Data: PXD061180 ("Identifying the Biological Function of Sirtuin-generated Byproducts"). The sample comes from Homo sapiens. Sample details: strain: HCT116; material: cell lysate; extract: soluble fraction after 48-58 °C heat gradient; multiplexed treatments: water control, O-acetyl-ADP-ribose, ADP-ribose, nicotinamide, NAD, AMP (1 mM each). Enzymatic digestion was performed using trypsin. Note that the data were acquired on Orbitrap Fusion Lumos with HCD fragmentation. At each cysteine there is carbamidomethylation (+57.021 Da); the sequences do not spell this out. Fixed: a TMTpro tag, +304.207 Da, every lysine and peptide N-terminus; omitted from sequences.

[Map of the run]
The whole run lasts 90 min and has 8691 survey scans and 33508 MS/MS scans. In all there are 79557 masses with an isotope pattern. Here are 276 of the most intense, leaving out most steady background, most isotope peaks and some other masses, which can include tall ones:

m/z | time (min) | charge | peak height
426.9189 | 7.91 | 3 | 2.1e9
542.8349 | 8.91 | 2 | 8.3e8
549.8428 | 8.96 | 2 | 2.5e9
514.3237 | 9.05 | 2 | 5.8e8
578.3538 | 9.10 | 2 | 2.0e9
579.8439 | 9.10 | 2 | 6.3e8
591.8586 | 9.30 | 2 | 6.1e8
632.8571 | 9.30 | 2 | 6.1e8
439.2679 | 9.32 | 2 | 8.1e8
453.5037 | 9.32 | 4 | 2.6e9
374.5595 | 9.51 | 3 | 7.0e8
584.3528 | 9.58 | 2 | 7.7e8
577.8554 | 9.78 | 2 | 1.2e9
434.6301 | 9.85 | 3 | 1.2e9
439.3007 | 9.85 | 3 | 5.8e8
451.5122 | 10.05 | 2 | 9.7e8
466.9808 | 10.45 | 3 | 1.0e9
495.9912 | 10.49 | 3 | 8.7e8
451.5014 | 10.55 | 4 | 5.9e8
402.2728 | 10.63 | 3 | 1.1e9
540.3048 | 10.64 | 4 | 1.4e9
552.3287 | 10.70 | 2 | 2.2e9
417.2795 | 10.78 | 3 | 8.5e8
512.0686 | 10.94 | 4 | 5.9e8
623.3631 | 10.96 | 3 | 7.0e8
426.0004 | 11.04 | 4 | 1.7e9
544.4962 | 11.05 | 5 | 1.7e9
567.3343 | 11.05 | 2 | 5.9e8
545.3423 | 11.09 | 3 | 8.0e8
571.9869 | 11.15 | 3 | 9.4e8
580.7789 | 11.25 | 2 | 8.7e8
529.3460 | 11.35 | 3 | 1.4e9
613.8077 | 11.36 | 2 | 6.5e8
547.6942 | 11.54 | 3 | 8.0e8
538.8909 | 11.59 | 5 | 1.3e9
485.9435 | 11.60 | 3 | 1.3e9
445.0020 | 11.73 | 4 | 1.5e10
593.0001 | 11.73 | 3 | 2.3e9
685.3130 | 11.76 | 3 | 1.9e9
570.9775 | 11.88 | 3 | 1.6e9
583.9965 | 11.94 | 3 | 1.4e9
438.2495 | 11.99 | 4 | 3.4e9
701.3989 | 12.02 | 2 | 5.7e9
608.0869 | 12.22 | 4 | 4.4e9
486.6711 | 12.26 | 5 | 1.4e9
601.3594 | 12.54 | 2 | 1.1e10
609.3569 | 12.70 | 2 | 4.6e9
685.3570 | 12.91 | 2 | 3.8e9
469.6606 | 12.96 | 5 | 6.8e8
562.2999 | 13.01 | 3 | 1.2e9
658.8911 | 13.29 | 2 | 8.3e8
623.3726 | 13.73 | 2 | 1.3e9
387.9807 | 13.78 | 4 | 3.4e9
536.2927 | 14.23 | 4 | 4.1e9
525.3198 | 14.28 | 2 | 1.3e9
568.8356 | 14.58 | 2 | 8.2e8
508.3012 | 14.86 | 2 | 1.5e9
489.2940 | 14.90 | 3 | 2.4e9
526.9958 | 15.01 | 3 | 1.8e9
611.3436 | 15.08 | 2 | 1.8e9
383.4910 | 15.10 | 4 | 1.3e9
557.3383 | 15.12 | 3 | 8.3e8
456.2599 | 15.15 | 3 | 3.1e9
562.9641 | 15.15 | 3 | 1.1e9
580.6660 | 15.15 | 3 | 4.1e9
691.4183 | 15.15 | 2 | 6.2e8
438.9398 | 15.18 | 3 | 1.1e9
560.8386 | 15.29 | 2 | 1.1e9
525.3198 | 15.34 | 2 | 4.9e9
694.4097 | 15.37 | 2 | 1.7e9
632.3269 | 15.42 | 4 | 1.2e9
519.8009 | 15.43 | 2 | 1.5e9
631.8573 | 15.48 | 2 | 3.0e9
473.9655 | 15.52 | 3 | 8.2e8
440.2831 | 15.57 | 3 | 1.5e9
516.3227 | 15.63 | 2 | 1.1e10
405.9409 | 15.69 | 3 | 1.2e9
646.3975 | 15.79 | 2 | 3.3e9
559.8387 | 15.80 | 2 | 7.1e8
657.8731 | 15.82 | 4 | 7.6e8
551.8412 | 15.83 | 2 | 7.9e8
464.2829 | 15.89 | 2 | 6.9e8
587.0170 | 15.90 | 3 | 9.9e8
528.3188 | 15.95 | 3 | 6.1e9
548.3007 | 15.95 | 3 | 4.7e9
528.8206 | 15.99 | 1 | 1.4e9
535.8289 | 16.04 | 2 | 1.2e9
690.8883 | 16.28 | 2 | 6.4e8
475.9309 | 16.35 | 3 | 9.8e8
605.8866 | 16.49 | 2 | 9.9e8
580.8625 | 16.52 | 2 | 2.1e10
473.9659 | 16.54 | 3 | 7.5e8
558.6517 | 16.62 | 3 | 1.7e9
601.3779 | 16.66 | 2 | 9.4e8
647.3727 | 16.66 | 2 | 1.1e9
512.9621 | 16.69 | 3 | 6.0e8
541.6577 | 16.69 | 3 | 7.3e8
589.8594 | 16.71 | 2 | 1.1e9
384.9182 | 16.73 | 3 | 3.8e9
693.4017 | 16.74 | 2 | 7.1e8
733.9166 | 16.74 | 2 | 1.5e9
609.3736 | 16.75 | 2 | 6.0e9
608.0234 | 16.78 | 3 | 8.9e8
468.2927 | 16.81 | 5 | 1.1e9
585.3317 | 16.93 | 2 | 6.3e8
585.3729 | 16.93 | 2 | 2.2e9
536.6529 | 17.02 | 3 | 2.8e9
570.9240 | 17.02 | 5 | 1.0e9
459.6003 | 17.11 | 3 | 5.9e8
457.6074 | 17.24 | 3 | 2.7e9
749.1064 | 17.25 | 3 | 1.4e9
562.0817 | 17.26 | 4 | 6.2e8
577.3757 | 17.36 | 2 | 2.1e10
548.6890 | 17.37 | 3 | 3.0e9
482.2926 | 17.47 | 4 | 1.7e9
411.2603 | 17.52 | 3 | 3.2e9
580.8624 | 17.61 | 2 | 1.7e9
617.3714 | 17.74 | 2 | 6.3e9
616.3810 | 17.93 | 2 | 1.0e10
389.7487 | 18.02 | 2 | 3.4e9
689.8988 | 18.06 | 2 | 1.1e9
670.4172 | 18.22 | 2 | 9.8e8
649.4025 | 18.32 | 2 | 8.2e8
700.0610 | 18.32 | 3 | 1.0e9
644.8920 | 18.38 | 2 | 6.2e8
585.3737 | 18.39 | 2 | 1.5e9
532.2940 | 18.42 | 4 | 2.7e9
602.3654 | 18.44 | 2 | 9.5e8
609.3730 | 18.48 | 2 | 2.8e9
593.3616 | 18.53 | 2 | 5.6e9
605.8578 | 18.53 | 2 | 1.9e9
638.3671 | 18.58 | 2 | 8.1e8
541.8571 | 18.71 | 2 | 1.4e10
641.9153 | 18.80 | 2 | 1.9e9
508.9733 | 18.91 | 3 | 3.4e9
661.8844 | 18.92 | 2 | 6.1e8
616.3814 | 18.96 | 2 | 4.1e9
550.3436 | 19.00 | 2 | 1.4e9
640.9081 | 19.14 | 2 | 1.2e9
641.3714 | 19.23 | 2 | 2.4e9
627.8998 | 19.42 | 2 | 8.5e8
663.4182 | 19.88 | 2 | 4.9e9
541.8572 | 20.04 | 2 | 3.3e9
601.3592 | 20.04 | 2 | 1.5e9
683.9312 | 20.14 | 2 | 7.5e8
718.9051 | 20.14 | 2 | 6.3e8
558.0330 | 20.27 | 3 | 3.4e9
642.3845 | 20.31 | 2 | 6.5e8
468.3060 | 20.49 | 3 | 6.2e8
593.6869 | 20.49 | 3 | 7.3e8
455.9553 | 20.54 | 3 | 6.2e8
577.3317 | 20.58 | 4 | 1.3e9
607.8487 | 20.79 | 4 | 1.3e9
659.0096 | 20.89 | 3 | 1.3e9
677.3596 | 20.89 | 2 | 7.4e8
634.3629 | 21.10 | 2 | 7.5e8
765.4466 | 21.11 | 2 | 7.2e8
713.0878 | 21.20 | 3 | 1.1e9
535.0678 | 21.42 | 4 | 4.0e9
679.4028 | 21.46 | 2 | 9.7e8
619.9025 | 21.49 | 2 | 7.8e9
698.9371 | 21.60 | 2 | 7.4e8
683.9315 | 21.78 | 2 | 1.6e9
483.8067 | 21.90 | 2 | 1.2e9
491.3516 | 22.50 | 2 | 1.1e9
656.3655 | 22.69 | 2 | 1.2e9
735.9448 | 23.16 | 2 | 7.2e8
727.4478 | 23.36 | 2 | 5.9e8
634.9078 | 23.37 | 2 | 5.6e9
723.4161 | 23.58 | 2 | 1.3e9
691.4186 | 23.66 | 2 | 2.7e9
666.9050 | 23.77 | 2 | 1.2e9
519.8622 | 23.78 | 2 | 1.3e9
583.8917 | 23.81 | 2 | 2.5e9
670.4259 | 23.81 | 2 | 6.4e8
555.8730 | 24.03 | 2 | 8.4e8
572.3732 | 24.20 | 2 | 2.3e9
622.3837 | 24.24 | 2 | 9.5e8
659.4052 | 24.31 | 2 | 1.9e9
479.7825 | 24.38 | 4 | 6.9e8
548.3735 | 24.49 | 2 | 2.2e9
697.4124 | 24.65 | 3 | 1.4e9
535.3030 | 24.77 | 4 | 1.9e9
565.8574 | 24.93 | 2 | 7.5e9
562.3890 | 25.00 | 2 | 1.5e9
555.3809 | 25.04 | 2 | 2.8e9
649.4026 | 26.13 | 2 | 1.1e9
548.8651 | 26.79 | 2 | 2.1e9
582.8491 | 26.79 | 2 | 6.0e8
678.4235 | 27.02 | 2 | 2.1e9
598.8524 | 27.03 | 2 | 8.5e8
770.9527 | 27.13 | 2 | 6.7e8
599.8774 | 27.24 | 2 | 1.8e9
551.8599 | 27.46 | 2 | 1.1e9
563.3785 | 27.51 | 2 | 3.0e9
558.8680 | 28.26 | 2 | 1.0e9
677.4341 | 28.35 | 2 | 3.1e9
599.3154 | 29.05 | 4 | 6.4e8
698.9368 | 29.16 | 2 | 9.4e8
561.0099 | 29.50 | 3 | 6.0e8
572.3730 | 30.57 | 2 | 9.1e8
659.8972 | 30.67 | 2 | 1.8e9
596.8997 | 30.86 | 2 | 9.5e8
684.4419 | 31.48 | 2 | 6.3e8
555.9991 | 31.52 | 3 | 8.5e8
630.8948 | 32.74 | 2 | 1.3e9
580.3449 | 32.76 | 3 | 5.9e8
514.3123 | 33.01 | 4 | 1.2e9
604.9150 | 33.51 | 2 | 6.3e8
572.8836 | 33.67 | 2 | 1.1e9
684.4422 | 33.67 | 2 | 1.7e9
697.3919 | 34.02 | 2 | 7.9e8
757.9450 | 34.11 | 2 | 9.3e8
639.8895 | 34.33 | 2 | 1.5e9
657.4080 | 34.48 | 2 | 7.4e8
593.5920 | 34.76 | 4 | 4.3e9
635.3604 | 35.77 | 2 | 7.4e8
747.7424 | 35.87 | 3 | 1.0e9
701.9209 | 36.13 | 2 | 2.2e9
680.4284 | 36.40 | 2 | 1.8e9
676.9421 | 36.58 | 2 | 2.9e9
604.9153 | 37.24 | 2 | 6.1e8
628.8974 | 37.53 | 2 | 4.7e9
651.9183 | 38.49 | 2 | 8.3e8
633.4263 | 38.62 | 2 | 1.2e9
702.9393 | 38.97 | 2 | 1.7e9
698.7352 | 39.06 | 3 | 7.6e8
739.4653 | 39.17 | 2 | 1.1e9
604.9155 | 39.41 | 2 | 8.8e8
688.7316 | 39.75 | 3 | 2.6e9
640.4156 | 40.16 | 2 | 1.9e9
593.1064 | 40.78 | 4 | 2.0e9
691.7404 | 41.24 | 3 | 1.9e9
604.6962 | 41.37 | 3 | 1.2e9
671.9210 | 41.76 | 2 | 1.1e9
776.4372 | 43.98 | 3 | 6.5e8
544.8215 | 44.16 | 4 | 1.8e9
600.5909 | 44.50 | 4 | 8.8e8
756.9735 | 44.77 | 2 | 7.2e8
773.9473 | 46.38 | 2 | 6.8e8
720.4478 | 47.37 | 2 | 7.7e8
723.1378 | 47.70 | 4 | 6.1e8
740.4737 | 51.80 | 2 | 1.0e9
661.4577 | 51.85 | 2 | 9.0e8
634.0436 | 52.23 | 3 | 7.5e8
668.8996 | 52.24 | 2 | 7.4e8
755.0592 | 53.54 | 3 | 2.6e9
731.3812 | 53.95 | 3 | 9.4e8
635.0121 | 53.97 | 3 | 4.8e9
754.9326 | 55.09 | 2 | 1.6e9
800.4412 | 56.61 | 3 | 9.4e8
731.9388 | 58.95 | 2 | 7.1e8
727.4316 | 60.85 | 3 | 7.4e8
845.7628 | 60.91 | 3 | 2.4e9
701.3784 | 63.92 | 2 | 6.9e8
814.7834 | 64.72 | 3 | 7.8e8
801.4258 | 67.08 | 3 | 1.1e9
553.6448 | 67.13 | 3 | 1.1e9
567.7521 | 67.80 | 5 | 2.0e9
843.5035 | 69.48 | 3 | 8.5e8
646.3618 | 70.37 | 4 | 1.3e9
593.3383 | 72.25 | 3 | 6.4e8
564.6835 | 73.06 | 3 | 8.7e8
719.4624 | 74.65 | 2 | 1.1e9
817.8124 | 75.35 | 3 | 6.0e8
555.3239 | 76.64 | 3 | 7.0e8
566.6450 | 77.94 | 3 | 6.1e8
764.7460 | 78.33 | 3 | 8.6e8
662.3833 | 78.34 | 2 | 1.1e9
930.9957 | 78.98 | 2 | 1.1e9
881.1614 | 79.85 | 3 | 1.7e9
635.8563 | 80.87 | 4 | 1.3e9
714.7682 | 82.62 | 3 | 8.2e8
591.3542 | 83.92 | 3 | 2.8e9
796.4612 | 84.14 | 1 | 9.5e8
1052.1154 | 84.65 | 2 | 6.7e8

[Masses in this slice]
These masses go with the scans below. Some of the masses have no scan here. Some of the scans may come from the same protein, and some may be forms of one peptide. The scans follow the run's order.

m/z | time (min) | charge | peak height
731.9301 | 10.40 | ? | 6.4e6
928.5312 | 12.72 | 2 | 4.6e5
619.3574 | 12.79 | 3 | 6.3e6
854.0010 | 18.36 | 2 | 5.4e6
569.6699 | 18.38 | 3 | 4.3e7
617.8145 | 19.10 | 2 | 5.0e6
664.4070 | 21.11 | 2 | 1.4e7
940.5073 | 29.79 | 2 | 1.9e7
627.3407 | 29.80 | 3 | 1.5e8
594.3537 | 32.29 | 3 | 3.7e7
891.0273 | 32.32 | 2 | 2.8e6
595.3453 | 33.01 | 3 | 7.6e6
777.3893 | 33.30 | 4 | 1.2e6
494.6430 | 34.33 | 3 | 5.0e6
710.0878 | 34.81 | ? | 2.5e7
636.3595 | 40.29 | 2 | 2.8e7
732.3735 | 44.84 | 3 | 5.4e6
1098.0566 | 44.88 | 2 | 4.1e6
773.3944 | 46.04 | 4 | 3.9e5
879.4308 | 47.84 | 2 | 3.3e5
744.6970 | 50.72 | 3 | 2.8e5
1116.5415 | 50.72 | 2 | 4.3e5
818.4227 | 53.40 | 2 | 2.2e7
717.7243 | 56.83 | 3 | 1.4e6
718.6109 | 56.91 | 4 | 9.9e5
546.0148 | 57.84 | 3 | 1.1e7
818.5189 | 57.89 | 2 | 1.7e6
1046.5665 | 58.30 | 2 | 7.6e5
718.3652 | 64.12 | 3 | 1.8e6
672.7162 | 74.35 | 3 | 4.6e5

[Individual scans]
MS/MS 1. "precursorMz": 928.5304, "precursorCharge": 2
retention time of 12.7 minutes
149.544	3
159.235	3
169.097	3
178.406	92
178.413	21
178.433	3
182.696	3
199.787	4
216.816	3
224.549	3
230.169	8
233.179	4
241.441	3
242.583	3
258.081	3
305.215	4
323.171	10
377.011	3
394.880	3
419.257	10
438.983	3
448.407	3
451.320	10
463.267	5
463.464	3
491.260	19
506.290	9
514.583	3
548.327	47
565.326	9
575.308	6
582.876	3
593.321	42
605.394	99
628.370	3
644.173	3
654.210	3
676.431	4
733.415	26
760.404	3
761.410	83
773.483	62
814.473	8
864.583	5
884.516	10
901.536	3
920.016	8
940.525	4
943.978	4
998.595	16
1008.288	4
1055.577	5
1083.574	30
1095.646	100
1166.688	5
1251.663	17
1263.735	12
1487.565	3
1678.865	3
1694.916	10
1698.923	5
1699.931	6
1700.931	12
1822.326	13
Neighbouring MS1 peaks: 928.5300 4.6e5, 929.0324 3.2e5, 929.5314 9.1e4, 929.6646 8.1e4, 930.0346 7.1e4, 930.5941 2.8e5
Ion assignments: 451.320 y1; 605.394 y3; 676.431 y4; 773.483 y5; 901.536 y6; 998.595 y7; 1095.646 y8; 548.327 y8²⁺; 1166.688 y9; 1263.735 y10; 419.257 b1; 506.290 b2; 593.321 b3; 761.410 b5; 1083.574 b8; 1251.663 b10; 884.516 y6-NH3; 575.308 b3-H2O; 565.326 a3; 733.415 a5; 1055.577 a8; 920.016 precursor-NH3²⁺; 169.097 int(PA); 323.171 int(PPQ); 491.260 int(PAPPQ); 305.215 whole tag
Suggested sequence: NSSPAPPQPAPGK, 99%
From: Cyclin-dependent kinase 12 (CDK12, Q9NYV4)

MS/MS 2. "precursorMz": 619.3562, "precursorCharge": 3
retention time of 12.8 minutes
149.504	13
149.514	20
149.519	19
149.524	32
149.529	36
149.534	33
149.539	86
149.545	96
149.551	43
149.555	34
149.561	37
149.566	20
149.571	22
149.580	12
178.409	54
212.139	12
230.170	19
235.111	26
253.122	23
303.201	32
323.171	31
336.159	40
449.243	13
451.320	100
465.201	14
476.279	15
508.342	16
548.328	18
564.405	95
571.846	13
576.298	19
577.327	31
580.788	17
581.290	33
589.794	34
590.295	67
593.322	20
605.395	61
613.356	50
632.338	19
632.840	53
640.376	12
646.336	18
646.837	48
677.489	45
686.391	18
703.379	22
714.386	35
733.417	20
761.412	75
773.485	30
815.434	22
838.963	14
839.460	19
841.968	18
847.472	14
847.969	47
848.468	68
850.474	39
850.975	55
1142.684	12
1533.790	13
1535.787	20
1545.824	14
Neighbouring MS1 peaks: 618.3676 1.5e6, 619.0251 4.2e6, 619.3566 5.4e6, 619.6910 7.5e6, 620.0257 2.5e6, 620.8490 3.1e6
Same neutral mass as scan 1, in a different charge state and at about the same time. Recurring here: scan 1's b3, b5, y1, y3, y5 and y8²⁺.
Ion assignments: 451.320 y1; 508.342 y2; 605.395 y3; 303.201 y3²⁺; 773.485 y5; 548.328 y8²⁺; 593.322 b3; 761.412 b5; 576.298 b3-NH3; 733.417 a5; 613.356 precursor-H2O³⁺; 323.171 int(PPQ)
Suggested sequence: NSSPAPPQPAPGK, 99%
From: Cyclin-dependent kinase 12 (CDK12, Q9NYV4)

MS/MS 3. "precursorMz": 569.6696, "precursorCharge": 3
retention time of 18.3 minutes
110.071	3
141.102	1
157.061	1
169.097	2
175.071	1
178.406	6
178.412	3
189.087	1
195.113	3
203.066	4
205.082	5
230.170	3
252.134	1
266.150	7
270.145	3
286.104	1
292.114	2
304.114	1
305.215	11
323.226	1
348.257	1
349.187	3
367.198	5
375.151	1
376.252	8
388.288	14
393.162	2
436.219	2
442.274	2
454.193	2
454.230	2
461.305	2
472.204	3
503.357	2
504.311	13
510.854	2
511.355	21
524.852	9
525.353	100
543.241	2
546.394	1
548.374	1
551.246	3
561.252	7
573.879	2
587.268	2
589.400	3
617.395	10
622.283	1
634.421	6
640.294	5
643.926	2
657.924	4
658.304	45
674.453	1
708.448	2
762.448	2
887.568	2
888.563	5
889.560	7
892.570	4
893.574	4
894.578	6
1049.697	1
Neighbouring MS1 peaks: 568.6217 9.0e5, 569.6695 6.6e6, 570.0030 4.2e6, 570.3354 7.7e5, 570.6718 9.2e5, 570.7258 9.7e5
Ion assignments: 205.082 y2; 292.114 y3; 393.162 y4; 561.252 y6; 658.304 y7; 376.252 b1; 504.311 b2; 617.395 b3; 1049.697 b4; 525.353 b4²⁺; 573.879 b5²⁺; 657.924 b7²⁺; 708.448 b8²⁺; 375.151 y4-H2O; 543.241 y6-H2O; 640.294 y7-H2O; 348.257 a1; 589.400 a3; 141.102 int(PA-CO); 169.097 int(PA); 175.071 int(SD-CO); 189.087 int(TS); 195.113 int(PP); 203.066 int(SD); 252.134 int(PAT-H2O); 266.150 int(PPA); 270.145 int(PAT); 286.104 int(TSD-H2O); 304.114 int(TSD); 367.198 int(PPAT); 454.230 int(PPATS); 472.204 int(PATSD); 546.394 int(LK); 674.453 int(QLK); 305.215 whole tag
Suggested sequence: AQLKPPATSDA, 99%
From: Integrin alpha-5 (ITGA5, P08648)

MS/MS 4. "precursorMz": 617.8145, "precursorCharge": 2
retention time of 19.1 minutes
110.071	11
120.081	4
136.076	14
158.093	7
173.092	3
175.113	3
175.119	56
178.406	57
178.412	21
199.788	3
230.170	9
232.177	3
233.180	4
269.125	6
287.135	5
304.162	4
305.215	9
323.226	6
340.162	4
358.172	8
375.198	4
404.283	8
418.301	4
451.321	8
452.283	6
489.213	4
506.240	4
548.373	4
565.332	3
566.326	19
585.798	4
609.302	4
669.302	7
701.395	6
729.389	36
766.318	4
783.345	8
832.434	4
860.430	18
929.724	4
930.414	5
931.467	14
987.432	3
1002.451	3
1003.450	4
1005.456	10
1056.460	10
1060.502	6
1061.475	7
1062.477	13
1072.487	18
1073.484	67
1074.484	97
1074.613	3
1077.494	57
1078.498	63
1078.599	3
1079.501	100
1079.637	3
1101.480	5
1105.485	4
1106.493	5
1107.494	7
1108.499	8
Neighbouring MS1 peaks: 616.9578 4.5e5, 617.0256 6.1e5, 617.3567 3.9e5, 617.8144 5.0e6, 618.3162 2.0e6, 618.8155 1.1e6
Ion assignments: 175.119 y1; 304.162 y2; 375.198 y3; 506.240 y4; 669.302 y5; 783.345 y6; 452.283 b1; 566.326 b2; 729.389 b3; 860.430 b4; 931.467 b5; 1060.502 b6; 158.093 y1-NH3; 287.135 y2-NH3; 358.172 y3-NH3; 489.213 y4-NH3; 766.318 y6-NH3; 701.395 a3; 832.434 a4; 609.302 precursor-NH3²⁺; 120.081 F immonium; 136.076 Y immonium; 305.215 whole tag
Suggested sequence: FNYMAER, 99%
From: SH2/SH3 adapter protein NCK1 (NCK1, P16333)

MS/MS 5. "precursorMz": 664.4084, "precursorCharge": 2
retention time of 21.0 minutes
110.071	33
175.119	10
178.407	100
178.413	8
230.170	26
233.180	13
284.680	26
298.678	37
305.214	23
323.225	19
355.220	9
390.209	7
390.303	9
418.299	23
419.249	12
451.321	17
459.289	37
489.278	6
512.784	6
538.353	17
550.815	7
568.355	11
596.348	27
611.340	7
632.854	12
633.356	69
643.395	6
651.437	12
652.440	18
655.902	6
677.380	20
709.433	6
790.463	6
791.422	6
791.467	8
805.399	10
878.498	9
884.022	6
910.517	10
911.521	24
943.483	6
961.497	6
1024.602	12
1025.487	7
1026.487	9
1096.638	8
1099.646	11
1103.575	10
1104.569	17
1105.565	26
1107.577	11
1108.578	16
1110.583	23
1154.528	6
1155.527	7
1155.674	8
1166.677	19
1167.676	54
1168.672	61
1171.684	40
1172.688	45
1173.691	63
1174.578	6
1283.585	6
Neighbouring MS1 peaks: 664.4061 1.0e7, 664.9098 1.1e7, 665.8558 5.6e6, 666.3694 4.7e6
Ion assignments: 451.321 y1; 538.353 y2; 651.437 y3; 910.517 y6; 418.299 b1; 677.380 b4; 790.463 b5; 390.303 a1; 655.902 precursor-NH3²⁺; 305.214 whole tag
Suggested sequence: LGSDISK, 90%
From: Helicase MOV-10 (MOV10, Q9HCE1)

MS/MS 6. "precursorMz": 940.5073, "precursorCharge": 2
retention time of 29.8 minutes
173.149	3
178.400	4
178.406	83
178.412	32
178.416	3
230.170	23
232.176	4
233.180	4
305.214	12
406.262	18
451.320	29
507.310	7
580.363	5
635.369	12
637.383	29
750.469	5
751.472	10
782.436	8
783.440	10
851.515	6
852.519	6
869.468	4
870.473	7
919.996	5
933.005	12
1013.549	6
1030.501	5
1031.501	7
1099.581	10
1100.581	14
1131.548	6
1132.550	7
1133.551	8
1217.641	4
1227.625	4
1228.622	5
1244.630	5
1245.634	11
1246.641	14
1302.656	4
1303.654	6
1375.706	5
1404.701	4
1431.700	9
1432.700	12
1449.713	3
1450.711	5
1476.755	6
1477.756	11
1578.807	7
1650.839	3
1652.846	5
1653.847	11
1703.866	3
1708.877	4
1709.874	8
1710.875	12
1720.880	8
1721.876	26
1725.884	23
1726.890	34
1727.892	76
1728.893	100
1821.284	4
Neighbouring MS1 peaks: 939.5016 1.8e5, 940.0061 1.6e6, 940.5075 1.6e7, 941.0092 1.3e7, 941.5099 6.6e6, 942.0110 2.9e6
Ion assignments: 451.320 y1; 580.363 y2; 637.383 y3; 750.469 y4; 851.515 y5; 406.262 b1; 507.310 b2; 635.369 b3; 782.436 b4; 869.468 b5; 1227.625 y8-H2O; 1228.622 y8-NH3; 305.214 whole tag; 852.519 y5 13C
Suggested sequence: TTQFSCTLGEK, 99%
From: Fatty acid-binding protein 5 (FABP5, Q01469)

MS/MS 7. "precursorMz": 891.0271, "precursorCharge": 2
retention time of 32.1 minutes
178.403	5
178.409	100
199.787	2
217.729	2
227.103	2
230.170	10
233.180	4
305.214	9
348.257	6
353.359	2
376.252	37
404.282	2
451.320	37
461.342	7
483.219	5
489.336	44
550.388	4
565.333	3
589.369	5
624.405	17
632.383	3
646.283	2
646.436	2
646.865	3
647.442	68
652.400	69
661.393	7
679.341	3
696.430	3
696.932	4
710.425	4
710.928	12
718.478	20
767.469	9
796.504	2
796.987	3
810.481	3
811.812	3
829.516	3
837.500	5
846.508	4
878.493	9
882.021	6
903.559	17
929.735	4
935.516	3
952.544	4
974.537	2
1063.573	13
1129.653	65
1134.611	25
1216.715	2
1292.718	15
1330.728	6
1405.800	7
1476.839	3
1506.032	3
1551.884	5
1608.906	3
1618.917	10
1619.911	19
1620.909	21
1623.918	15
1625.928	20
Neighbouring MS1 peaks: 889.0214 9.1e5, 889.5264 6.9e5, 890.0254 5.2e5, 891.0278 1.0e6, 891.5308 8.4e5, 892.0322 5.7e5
Ion assignments: 451.320 y1; 550.388 y2; 647.442 y3; 718.478 y4; 903.559 y6; 1129.653 y8; 565.333 y8²⁺; 1292.718 y9; 646.865 y9²⁺; 1405.800 y10; 376.252 b1; 489.336 b2; 652.400 b3; 878.493 b5; 935.516 b6; 1063.573 b7; 1134.611 b8; 1330.728 b10; 829.516 y5-NH3; 348.257 a1; 461.342 a2; 624.405 a3; 882.021 precursor-H2O²⁺; 227.103 int(PE); 483.219 int(PEGQA); 305.214 whole tag
Suggested sequence: ALYPEGQAPVK, 99%
From: Transgelin-2 (TAGLN2, P37802)

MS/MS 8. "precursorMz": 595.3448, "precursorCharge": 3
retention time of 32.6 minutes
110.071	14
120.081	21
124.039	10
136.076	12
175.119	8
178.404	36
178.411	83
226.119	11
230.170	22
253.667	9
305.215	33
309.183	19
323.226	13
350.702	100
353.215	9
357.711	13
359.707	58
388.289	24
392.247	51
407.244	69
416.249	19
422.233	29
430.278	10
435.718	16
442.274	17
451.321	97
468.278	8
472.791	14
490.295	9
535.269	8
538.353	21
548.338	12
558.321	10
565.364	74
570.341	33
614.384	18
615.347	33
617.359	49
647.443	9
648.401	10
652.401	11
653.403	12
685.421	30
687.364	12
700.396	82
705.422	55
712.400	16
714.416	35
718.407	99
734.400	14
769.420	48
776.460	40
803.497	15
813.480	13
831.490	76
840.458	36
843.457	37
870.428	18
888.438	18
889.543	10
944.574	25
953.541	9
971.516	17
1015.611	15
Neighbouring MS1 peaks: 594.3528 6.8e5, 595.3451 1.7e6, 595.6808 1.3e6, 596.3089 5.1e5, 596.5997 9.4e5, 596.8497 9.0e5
Ion assignments: 451.321 y1; 565.364 y2; 712.400 y3; 769.420 y4; 840.458 y5; 953.541 y6; 392.247 b1; 617.359 b3; 718.407 b4; 831.490 b5; 944.574 b6; 1015.611 b7; 548.338 y2-NH3; 648.401 y3-CH4SO; 705.422 y4-CH4SO; 776.460 y5-CH4SO; 889.543 y6-CH4SO; 700.396 b4-H2O; 813.480 b5-H2O; 803.497 a5; 305.215 whole tag
Suggested sequence: SPQTLLAGM[Oxidation]NK, 99%
From: ATP-binding cassette sub-family E member 1 (ABCE1, P61221)

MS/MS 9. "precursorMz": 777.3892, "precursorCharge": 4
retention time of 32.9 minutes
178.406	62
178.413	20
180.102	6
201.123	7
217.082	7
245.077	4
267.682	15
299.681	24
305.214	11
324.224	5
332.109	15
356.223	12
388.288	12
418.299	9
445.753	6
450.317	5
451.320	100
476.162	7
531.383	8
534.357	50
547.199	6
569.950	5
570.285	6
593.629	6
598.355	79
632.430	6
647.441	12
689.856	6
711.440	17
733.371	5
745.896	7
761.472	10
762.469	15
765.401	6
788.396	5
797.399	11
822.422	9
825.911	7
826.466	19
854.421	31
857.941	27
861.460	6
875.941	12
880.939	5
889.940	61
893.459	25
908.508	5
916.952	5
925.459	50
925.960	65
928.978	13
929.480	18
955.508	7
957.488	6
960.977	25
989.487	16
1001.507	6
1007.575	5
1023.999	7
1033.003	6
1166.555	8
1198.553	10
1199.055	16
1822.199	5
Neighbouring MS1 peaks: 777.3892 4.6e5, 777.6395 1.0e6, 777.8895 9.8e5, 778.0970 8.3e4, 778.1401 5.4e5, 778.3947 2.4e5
Ion assignments: 451.320 y1; 598.355 y2; 299.681 y2²⁺; 711.440 y3; 356.223 y3²⁺; 826.466 y4; 955.508 y5; 418.299 b1; 531.383 b2; 632.430 b3; 761.472 b4; 689.856 b9²⁺; 733.371 b10²⁺; 797.399 b11²⁺; 825.911 b12²⁺; 854.421 b13²⁺; 889.940 b14²⁺; 925.459 b15²⁺; 960.977 b16²⁺; 989.487 b17²⁺; 1033.003 b18²⁺; 1198.553 b21²⁺; 534.357 y2-CH4SO; 267.682 y2-CH4SO²⁺; 647.441 y3-CH4SO; 324.224 y3-CH4SO²⁺; 762.469 y4-CH4SO; 788.396 b11-H2O²⁺; 880.939 b14-H2O²⁺; 916.952 b15-NH3²⁺; 1023.999 b18-H2O²⁺; 217.082 int(SE); 245.077 int(ED); 332.109 int(SED); 305.214 whole tag; 925.960 b15²⁺ 13C; 1199.055 b21²⁺ 13C
Suggested sequence: LLTEM[Dioxidation]VMSHSQGGAAAGSSEDLM[Oxidation]K, 65%; alternatively LLTEMVM[Dioxidation]SHSQGGAAAGSSEDLM[Oxidation]K, 20%
From: ADP-ribosylation factor-binding protein GGA1 (GGA1, Q9UJY5)

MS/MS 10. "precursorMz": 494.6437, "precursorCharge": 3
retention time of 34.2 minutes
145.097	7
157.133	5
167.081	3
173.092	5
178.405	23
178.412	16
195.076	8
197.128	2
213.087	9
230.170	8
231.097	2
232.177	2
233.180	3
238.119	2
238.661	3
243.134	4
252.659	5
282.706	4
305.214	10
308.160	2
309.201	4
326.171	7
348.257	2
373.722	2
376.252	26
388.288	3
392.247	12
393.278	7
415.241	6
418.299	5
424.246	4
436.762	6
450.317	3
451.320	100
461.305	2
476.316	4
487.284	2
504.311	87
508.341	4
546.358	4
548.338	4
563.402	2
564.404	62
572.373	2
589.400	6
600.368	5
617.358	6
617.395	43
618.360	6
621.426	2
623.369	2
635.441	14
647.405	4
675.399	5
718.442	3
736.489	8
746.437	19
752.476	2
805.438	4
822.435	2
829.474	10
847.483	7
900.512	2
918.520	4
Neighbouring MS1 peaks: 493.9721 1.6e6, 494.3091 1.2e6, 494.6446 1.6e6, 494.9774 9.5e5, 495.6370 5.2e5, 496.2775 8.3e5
Ion assignments: 451.320 y1; 564.404 y2; 282.706 y2²⁺; 635.441 y3; 736.489 y4; 376.252 b1; 504.311 b2; 617.395 b3; 746.437 b4; 847.483 b5; 918.520 b6; 487.284 b2-NH3; 600.368 b3-NH3; 829.474 b5-H2O; 900.512 b6-H2O; 348.257 a1; 476.316 a2; 589.400 a3; 718.442 a4; 145.097 int(TA-CO); 173.092 int(TA); 213.087 int(ET-H2O); 231.097 int(ET); 243.134 int(LE); 305.214 whole tag
Suggested sequence: AQLETALK, 99%
From: Helicase MOV-10 (MOV10, Q9HCE1) (or a close relative)

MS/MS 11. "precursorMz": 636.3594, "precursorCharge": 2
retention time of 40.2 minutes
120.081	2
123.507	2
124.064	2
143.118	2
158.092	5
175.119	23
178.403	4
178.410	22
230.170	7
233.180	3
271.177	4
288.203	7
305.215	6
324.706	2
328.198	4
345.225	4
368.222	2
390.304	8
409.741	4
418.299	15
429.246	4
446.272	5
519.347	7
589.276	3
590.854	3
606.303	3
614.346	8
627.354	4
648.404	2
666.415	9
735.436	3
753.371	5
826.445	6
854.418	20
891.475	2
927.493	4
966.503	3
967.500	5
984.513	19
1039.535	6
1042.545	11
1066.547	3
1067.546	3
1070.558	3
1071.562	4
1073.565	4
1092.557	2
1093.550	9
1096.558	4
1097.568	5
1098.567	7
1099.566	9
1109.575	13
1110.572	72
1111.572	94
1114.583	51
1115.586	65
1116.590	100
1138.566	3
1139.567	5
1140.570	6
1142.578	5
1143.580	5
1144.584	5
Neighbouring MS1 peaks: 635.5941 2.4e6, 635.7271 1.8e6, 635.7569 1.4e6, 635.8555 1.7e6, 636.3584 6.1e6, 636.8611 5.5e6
Ion assignments: 175.119 y1; 288.203 y2; 345.225 y3; 446.272 y4; 606.303 y5; 753.371 y6; 854.418 y7; 418.299 b1; 519.347 b2; 666.415 b3; 826.445 b4; 927.493 b5; 984.513 b6; 158.092 y1-NH3; 271.177 y2-NH3; 328.198 y3-NH3; 429.246 y4-NH3; 589.276 y5-NH3; 648.404 b3-H2O; 966.503 b6-H2O; 390.304 a1; 627.354 precursor-H2O²⁺; 120.081 F immonium; 305.215 whole tag
Suggested sequence: ITFCTGIR, 99%
From: 26S proteasome non-ATPase regulatory subunit 4 (PSMD4, P55036)

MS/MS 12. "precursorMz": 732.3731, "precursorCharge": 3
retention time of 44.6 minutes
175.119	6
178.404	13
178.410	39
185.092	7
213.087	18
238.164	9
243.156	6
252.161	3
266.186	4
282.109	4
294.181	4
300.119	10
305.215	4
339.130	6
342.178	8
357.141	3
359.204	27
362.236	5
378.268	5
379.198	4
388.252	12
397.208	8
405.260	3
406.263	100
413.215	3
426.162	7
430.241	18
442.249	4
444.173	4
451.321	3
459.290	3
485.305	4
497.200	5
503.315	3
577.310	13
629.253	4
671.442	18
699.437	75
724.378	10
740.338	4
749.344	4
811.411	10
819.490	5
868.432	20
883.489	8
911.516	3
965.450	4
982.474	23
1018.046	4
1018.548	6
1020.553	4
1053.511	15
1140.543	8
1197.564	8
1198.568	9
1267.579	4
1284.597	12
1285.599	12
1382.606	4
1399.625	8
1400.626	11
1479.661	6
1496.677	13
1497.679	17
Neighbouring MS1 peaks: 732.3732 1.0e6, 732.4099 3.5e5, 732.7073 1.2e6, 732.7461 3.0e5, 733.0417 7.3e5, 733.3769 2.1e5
Ion assignments: 175.119 y1; 359.204 y3; 430.241 y4; 577.310 y5; 724.378 y6; 811.411 y7; 868.432 y8; 982.474 y9; 1053.511 y10; 1140.543 y11; 1197.564 y12; 1284.597 y13; 1399.625 y14; 1496.677 y15; 406.263 b1; 503.315 b2; 699.437 b4; 911.516 b6; 342.178 y3-NH3; 413.215 y4-NH3; 965.450 y9-NH3; 1267.579 y13-NH3; 1382.606 y14-NH3; 1479.661 y15-NH3; 485.305 b2-H2O; 378.268 a1; 671.442 a4; 185.092 int(PS); 213.087 int(PD); 282.109 int(PDS-H2O); 294.181 int(PPV); 300.119 int(PDS); 357.141 int(PDSG); 444.173 int(PDSGS); 305.215 whole tag; 1198.568 y12 13C; 1285.599 y13 13C; 1400.626 y14 13C; 1497.679 y15 13C
Suggested sequence: TPPVPDSGSANGSFFAPSR, 99%
From: Mid1-interacting protein 1 (MID1IP1, Q9NPA3)

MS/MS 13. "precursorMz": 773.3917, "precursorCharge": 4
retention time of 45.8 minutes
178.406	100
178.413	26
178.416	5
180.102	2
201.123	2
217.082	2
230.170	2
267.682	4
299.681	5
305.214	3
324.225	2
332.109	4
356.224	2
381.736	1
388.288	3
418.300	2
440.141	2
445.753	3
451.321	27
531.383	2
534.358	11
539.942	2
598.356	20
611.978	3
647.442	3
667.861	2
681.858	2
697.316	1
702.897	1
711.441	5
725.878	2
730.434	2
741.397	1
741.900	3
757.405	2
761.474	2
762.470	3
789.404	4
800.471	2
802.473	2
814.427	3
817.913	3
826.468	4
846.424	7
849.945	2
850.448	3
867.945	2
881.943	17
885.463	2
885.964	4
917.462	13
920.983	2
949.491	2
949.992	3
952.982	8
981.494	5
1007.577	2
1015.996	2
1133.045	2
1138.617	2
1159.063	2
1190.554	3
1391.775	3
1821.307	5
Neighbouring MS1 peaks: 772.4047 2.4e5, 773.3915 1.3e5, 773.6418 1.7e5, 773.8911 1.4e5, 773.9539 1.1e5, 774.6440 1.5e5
Ion assignments: 451.321 y1; 598.356 y2; 299.681 y2²⁺; 711.441 y3; 356.224 y3²⁺; 826.468 y4; 418.300 b1; 531.383 b2; 761.474 b4; 1007.577 b6; 1138.617 b7; 681.858 b9²⁺; 789.404 b11²⁺; 817.913 b12²⁺; 846.424 b13²⁺; 881.943 b14²⁺; 917.462 b15²⁺; 952.982 b16²⁺; 981.494 b17²⁺; 1133.045 b20²⁺; 1190.554 b21²⁺; 534.358 y2-CH4SO; 267.682 y2-CH4SO²⁺; 647.442 y3-CH4SO; 324.225 y3-CH4SO²⁺; 762.470 y4-CH4SO; 1015.996 b18-H2O²⁺; 332.109 int(SED); 305.214 whole tag
Suggested sequence: LLTEM[Oxidation]VMSHSQGGAAAGSSEDLM[Oxidation]K, 95%
From: ADP-ribosylation factor-binding protein GGA1 (GGA1, Q9UJY5)

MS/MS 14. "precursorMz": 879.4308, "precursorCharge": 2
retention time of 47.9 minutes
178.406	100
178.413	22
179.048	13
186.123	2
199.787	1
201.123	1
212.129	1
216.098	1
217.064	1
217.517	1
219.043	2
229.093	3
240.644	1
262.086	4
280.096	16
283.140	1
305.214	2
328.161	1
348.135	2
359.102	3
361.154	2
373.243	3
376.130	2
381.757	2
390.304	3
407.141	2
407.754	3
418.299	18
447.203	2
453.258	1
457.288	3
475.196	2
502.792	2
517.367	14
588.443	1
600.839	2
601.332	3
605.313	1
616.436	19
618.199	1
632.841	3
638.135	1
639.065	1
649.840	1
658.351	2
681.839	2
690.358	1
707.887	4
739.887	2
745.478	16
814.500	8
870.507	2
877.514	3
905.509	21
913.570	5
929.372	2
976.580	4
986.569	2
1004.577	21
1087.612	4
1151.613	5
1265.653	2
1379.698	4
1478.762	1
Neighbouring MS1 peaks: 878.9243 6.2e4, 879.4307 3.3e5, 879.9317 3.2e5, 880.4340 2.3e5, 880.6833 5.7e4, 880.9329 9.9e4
Ion assignments: 179.048 y1; 280.096 y2; 418.299 b1; 517.367 b2; 616.436 b3; 745.478 b4; 905.509 b5; 1004.577 b6; 1151.613 b7; 1265.653 b8; 1379.698 b9; 1478.762 b10; 262.086 y2-H2O; 361.154 y3-H2O; 475.196 y4-H2O; 986.569 b6-H2O; 1087.612 b7-CH4SO; 390.304 a1; 588.443 a3; 877.514 a5; 976.580 a6; 201.123 int(VT); 229.093 int(NN); 328.161 int(NNV); 376.130 int(M[Oxidation]NN); 407.141 int(CVM[Oxidation]); 305.214 whole tag
Suggested sequence: LVVECVM[Oxidation]NNVTC, 99%
From: Fatty acid-binding protein 5 (FABP5, Q01469)

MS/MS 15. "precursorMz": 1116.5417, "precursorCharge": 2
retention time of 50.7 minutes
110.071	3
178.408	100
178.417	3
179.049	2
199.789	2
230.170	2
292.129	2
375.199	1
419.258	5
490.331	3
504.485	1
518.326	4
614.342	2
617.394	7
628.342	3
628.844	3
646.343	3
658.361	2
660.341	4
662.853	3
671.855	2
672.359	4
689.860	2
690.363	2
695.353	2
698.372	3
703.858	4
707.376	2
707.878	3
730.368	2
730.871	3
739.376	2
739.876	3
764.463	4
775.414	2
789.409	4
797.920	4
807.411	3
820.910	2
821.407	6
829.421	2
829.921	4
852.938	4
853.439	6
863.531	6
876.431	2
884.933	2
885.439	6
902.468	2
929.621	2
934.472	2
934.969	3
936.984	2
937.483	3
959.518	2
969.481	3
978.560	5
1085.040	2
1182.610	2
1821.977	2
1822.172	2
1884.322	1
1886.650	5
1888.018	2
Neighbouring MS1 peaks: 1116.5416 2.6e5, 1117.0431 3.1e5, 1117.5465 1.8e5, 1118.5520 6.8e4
Ion assignments: 179.049 y1; 419.258 b1; 518.326 b2; 617.394 b3; 764.463 b4; 863.531 b5; 978.560 b6; 1182.610 b8; 660.341 b9²⁺; 703.858 b10²⁺; 739.376 b11²⁺; 820.910 b12²⁺; 884.933 b13²⁺; 934.472 b14²⁺; 730.368 b11-H2O²⁺; 876.431 b13-NH3²⁺; 969.481 b15-NH3²⁺; 490.331 a2; 110.071 H immonium; 739.876 b11²⁺ 13C; 934.969 b14²⁺ 13C
Suggested sequence: NVVFVDM[Oxidation]GHSAYQVSVC, 99%
From: Heat shock 70 kDa protein 4 (HSPA4, P34932)

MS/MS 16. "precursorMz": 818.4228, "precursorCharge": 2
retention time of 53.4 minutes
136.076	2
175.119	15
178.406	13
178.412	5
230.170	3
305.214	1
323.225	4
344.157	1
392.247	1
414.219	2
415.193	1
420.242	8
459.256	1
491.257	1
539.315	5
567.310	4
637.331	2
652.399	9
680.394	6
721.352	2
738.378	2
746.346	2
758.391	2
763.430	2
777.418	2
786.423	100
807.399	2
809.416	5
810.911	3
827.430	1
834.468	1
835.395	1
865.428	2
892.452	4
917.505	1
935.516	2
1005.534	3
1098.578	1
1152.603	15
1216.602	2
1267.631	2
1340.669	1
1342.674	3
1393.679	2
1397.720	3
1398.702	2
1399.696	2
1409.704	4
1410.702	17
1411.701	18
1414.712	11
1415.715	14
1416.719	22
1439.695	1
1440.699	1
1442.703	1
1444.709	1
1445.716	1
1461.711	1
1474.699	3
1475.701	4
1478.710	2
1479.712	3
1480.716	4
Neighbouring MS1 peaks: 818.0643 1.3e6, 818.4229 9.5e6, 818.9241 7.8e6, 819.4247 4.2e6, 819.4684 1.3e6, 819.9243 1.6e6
Ion assignments: 175.119 y1; 637.331 y5; 738.378 y6; 809.416 y7; 1216.602 y10; 420.242 b1; 567.310 b2; 680.394 b3; 827.430 b4; 344.157 y3-NH3; 721.352 y6-NH3; 892.452 y8-CH4SO; 1005.534 y9-CH4SO; 1152.603 y10-CH4SO; 763.430 b4-CH4SO; 834.468 b5-CH4SO; 935.516 b6-CH4SO; 1098.578 b7-CH4SO; 1397.720 b10-CH4SO; 392.247 a1; 539.315 a2; 652.399 a3; 786.423 precursor-CH4SO²⁺; 136.076 Y immonium; 305.214 whole tag
Suggested sequence: DFIM[Oxidation]ATYLADR, 99%
From: ATP-binding cassette sub-family E member 1 (ABCE1, P61221)

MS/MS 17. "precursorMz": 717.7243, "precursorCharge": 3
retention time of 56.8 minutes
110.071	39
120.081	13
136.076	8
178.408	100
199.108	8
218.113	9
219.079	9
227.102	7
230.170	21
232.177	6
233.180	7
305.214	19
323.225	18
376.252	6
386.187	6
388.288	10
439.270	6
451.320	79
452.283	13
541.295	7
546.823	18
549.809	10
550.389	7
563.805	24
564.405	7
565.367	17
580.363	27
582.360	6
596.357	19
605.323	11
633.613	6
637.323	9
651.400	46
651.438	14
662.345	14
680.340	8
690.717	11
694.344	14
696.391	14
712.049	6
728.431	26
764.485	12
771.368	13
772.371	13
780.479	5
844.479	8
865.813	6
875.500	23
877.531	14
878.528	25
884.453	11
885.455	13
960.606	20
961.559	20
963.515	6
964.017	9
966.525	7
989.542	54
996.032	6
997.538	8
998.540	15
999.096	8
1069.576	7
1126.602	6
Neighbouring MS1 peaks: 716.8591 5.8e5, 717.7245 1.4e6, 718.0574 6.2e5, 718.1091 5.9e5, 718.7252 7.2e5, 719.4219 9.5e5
Ion assignments: 451.320 y1; 580.363 y2; 651.400 y3; 764.485 y4; 878.528 y5; 452.283 b1; 565.367 b2; 728.431 b3; 875.500 b4; 989.542 b5; 1126.602 b6; 563.805 b6²⁺; 637.323 b7²⁺; 694.344 b8²⁺; 961.559 y6-CH4SO; 696.391 precursor-CH4SO³⁺; 712.049 precursor-NH3³⁺; 110.071 H immonium; 120.081 F immonium; 136.076 Y immonium; 305.214 whole tag
Suggested sequence: FIYFNHM[Oxidation]NLAEK, 99%
From: Vacuolar fusion protein CCZ1 homolog (CCZ1, P86791)

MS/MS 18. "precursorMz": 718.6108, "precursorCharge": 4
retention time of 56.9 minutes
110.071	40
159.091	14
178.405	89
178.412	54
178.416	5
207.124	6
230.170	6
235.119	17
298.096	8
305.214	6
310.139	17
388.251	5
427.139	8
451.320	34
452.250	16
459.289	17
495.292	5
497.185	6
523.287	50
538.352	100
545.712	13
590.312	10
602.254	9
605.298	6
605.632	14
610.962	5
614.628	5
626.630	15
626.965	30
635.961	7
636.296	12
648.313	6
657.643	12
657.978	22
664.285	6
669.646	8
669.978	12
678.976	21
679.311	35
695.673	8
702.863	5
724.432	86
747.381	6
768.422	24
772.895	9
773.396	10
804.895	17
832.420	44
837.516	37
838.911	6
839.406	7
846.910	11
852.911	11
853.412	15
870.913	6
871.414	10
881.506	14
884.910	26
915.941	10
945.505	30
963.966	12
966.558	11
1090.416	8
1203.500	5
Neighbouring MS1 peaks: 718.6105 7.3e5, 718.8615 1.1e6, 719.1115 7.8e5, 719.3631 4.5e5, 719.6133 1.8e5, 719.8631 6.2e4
Ion assignments: 451.320 y1; 538.352 y2; 724.432 y3; 837.516 y4; 966.558 y5; 846.910 y10²⁺; 963.966 y12²⁺; 452.250 b1; 523.287 b2; 832.420 b5; 945.505 b6; 590.312 b8²⁺; 747.381 b10²⁺; 804.895 b11²⁺; 884.910 b12²⁺; 635.961 b13³⁺; 678.976 b14³⁺; 459.289 b2-CH4SO; 768.422 b5-CH4SO; 881.506 b6-CH4SO; 495.292 a2; 207.124 int(PH-CO); 235.119 int(PH); 298.096 int(CH); 310.139 int(PPD); 427.139 int(CHE); 664.285 int(PHWQD); 110.071 H immonium; 159.091 W immonium; 305.214 whole tag; 636.296 b13³⁺ 13C; 679.311 b14³⁺ 13C
Suggested sequence: M[Oxidation]APPDLPHWQDCHELWSK, 99%
From: Cyclin-dependent kinase 12 (CDK12, Q9NYV4)

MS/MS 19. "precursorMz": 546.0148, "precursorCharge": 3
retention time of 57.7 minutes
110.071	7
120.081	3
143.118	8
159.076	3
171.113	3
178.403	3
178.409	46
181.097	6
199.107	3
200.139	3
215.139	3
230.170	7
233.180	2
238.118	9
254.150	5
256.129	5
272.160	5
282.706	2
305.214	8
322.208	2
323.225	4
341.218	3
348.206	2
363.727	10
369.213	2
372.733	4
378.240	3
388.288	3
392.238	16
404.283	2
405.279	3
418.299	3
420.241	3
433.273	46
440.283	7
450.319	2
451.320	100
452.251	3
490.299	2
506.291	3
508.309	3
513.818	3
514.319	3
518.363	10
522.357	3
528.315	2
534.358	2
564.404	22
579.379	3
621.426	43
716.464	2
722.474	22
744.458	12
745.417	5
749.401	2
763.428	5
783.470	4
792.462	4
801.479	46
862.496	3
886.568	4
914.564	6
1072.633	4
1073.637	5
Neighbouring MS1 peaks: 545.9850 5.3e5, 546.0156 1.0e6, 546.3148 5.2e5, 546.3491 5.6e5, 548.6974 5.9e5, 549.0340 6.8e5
Ion assignments: 451.320 y1; 564.404 y2; 282.706 y2²⁺; 621.426 y3; 722.474 y4; 433.273 b1; 744.458 b4; 801.479 b5; 914.564 b6; 1072.633 b8; 783.470 b5-H2O; 405.279 a1; 518.363 a2; 716.464 a4; 886.568 a6; 143.118 int(GL-CO); 159.076 int(TG); 171.113 int(GL); 181.097 int(PT-H2O); 199.107 int(PT); 215.139 int(LT); 238.118 int(PTG-H2O); 254.150 int(TGL-H2O); 256.129 int(PTG); 272.160 int(TGL); 369.213 int(LPTG); 305.214 whole tag; 1073.637 b8 13C
Suggested sequence: QLPTGLTGIK, 99%
From: Heat shock 70 kDa protein 4 (HSPA4, P34932)

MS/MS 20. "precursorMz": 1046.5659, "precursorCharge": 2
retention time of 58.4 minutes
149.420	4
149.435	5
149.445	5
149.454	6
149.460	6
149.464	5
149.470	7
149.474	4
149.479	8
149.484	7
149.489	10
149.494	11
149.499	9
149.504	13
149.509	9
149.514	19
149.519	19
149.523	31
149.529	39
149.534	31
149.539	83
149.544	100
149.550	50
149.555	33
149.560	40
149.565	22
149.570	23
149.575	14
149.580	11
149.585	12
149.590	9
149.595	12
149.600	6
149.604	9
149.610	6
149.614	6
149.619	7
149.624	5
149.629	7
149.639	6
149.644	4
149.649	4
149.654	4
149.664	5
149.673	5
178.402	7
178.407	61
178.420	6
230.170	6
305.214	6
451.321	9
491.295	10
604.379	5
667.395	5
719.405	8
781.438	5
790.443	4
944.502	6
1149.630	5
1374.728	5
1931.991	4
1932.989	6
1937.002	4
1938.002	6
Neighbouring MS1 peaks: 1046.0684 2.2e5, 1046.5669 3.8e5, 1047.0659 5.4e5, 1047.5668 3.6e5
Ion assignments: 451.321 y1; 667.395 y3; 781.438 y4; 944.502 y5; 491.295 b1; 604.379 b2; 719.405 b3; 790.443 b4; 305.214 whole tag
Suggested sequence: WIDATSGIYNSEK, 90%
From: LIM domain only protein 7 (LMO7, Q8WWI1)

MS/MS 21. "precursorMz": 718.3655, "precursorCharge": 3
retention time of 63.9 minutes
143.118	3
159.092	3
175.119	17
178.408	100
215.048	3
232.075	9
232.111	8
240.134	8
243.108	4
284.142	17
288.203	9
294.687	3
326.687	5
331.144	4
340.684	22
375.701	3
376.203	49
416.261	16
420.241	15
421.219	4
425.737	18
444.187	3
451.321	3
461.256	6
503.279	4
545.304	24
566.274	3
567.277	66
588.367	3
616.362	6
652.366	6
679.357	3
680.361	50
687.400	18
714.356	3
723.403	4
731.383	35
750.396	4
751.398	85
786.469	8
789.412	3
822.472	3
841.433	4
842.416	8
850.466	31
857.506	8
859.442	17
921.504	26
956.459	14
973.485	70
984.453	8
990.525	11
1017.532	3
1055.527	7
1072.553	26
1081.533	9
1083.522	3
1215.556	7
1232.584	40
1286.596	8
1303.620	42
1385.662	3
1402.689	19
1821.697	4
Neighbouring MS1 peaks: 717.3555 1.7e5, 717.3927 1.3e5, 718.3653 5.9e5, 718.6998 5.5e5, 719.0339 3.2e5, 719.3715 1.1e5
Ion assignments: 175.119 y1; 288.203 y2; 416.261 y3; 545.304 y4; 731.383 y5; 859.442 y6; 973.485 y7; 1072.553 y8; 1232.584 y9; 1303.620 y10; 1402.689 y11; 420.241 b1; 567.277 b2; 680.361 b3; 751.398 b4; 850.466 b5; 921.504 b6; 1081.533 b7; 714.356 y5-NH3; 841.433 y6-H2O; 842.416 y6-NH3; 421.219 y6-H2O²⁺; 956.459 y7-NH3; 1055.527 y8-NH3; 1215.556 y9-NH3; 1286.596 y10-NH3; 1385.662 y11-NH3; 503.279 b2-CH4SO; 616.362 b3-CH4SO; 687.400 b4-CH4SO; 786.469 b5-CH4SO; 857.506 b6-CH4SO; 1017.532 b7-CH4SO; 652.366 a3; 723.403 a4; 822.472 a5; 232.075 int(AC); 243.108 int(NQ); 331.144 int(VAC); 444.187 int(QWE); 159.092 W immonium
Suggested sequence: DM[Oxidation]LAVACVNQWEQLR, 99%
From: E3 ubiquitin-protein ligase TRIM47 (TRIM47, Q96LD4)

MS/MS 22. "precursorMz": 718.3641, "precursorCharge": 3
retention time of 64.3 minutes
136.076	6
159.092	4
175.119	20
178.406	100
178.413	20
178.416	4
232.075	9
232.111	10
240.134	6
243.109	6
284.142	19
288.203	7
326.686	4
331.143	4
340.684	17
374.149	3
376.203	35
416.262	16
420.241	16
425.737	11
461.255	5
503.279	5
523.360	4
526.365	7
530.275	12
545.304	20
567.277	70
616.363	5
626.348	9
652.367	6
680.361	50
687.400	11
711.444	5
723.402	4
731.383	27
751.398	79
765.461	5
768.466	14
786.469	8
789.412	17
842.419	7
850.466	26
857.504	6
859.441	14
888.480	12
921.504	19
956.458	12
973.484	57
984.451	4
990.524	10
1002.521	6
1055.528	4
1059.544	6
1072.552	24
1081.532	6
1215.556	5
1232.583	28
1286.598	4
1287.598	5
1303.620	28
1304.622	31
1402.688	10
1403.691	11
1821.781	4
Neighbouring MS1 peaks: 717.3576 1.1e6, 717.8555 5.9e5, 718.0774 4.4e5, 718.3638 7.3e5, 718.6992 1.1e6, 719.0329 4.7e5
Same precursor as scan 21 and at about the same time. The peaks in common include that scan's y4, y5, y6, y7, y8, y9, y10 and y11.
Ion assignments: 175.119 y1; 288.203 y2; 416.262 y3; 545.304 y4; 731.383 y5; 859.441 y6; 973.484 y7; 1072.552 y8; 1232.583 y9; 1303.620 y10; 1402.688 y11; 420.241 b1; 567.277 b2; 680.361 b3; 751.398 b4; 850.466 b5; 921.504 b6; 1081.532 b7; 842.419 y6-NH3; 956.458 y7-NH3; 1055.528 y8-NH3; 1215.556 y9-NH3; 1286.598 y10-NH3; 503.279 b2-CH4SO; 616.363 b3-CH4SO; 687.400 b4-CH4SO; 786.469 b5-CH4SO; 857.504 b6-CH4SO; 652.367 a3; 723.402 a4; 232.075 int(AC); 243.109 int(NQ); 331.143 int(VAC); 374.149 int(CVN); 159.092 W immonium; 1287.598 y10-NH3 13C; 1304.622 y10 13C; 1403.691 y11 13C
Suggested sequence: DM[Oxidation]LAVACVNQWEQLR, 99%
From: E3 ubiquitin-protein ligase TRIM47 (TRIM47, Q96LD4)

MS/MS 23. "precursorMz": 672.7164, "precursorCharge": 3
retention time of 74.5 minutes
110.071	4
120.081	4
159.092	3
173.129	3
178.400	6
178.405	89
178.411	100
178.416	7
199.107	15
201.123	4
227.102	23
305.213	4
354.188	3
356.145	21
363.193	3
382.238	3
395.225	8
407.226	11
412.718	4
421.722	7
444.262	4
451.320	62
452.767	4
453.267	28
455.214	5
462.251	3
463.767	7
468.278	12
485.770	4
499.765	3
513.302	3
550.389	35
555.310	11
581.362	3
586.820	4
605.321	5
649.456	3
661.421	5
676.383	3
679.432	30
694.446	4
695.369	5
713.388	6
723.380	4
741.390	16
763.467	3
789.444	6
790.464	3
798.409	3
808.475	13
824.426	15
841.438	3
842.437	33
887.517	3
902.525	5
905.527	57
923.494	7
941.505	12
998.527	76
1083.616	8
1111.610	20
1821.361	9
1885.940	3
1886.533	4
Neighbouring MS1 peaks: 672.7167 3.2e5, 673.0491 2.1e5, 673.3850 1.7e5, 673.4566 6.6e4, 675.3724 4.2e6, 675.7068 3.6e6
Ion assignments: 451.320 y1; 550.389 y2; 679.432 y3; 808.475 y4; 905.527 y5; 453.267 y5²⁺; 468.278 b1; 555.310 b2; 741.390 b3; 842.437 b4; 941.505 b5; 998.527 b6; 1111.610 b7; 661.421 y3-H2O; 790.464 y4-H2O; 887.517 y5-H2O; 444.262 y5-H2O²⁺; 723.380 b3-H2O; 824.426 b4-H2O; 923.494 b5-H2O; 713.388 a3; 1083.616 a7; 173.129 int(TV-CO); 199.107 int(PE-CO); 201.123 int(TV); 227.102 int(PE); 356.145 int(PEE); 455.214 int(PEEV); 159.092 W immonium; 305.213 whole tag
Suggested sequence: YSWTVGLPEEVK, 99%
From: ADP-ribosylation factor-binding protein GGA1 (GGA1, Q9UJY5)

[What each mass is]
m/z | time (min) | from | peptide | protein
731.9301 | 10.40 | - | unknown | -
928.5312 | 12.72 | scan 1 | NSSPAPPQPAPGK | CDK12
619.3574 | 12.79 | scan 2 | NSSPAPPQPAPGK | CDK12
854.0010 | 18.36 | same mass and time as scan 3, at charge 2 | AQLKPPATSDA | ITGA5
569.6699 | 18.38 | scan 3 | AQLKPPATSDA | ITGA5
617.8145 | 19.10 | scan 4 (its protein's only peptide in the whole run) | FNYMAER | NCK1 (rests on one peptide)
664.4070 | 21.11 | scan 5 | LGSDISK | MOV10
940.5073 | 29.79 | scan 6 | TTQFSCTLGEK | FABP5
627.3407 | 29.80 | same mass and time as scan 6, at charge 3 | TTQFSCTLGEK | FABP5
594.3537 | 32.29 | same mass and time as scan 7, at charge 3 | ALYPEGQAPVK | TAGLN2
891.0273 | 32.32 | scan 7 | ALYPEGQAPVK | TAGLN2
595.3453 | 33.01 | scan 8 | SPQTLLAGM[Oxidation]NK | ABCE1
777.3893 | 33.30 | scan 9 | LLTEM[Dioxidation]VMSHSQGGAAAGSSEDLM[Oxidation]K (site uncertain) | GGA1
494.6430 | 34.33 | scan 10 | AQLETALK | MOV10 (or a close relative)
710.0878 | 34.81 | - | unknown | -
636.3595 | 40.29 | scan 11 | ITFCTGIR | PSMD4
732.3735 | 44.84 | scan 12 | TPPVPDSGSANGSFFAPSR | MID1IP1
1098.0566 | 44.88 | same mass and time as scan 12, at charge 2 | TPPVPDSGSANGSFFAPSR | MID1IP1
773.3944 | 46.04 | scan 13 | LLTEM[Oxidation]VMSHSQGGAAAGSSEDLM[Oxidation]K | GGA1
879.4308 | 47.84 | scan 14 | LVVECVM[Oxidation]NNVTC | FABP5
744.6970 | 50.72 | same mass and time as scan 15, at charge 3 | NVVFVDM[Oxidation]GHSAYQVSVC | HSPA4
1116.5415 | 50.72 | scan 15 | NVVFVDM[Oxidation]GHSAYQVSVC | HSPA4
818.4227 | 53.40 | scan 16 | DFIM[Oxidation]ATYLADR | ABCE1
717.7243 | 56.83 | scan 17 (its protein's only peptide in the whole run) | FIYFNHM[Oxidation]NLAEK | CCZ1 (rests on one peptide)
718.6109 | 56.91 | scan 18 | M[Oxidation]APPDLPHWQDCHELWSK | CDK12
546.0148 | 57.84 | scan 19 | QLPTGLTGIK | HSPA4
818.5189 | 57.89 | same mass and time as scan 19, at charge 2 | QLPTGLTGIK | HSPA4
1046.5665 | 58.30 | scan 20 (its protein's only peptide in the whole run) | WIDATSGIYNSEK | LMO7 (rests on one peptide)
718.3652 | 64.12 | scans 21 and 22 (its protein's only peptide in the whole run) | DM[Oxidation]LAVACVNQWEQLR | TRIM47 (rests on one peptide)
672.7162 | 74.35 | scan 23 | YSWTVGLPEEVK | GGA1

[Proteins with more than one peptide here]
- Scans 1, 2 and 18: 2 peptides of Cyclin-dependent kinase 12 (CDK12, Q9NYV4). These scans cover residues 1028-1045 and 1081-1093 of its 1490 residues.
- Scans 5 and 10: 2 peptides of Helicase MOV-10 (MOV10, Q9HCE1). These scans cover residues 95-101 and 325-332 of its 1003 residues. 1 of the peptides could also come from a close relative.
- Scans 6 and 14: 2 peptides of Fatty acid-binding protein 5 (FABP5, Q01469). These scans cover residues 62-72 and 116-127 of its 135 residues.
- Scans 8 and 16: 2 peptides of ATP-binding cassette sub-family E member 1 (ABCE1, P61221). These scans cover residues 521-531 and 547-557 of its 599 residues.
- Scans 9, 13 and 23: 2 peptides of ADP-ribosylation factor-binding protein GGA1 (GGA1, Q9UJY5). These scans cover residues 120-131 and 227-250 of its 639 residues.
- Scans 15 and 19: 2 peptides of Heat shock 70 kDa protein 4 (HSPA4, P34932). These scans cover residues 93-102 and 197-213 of its 840 residues.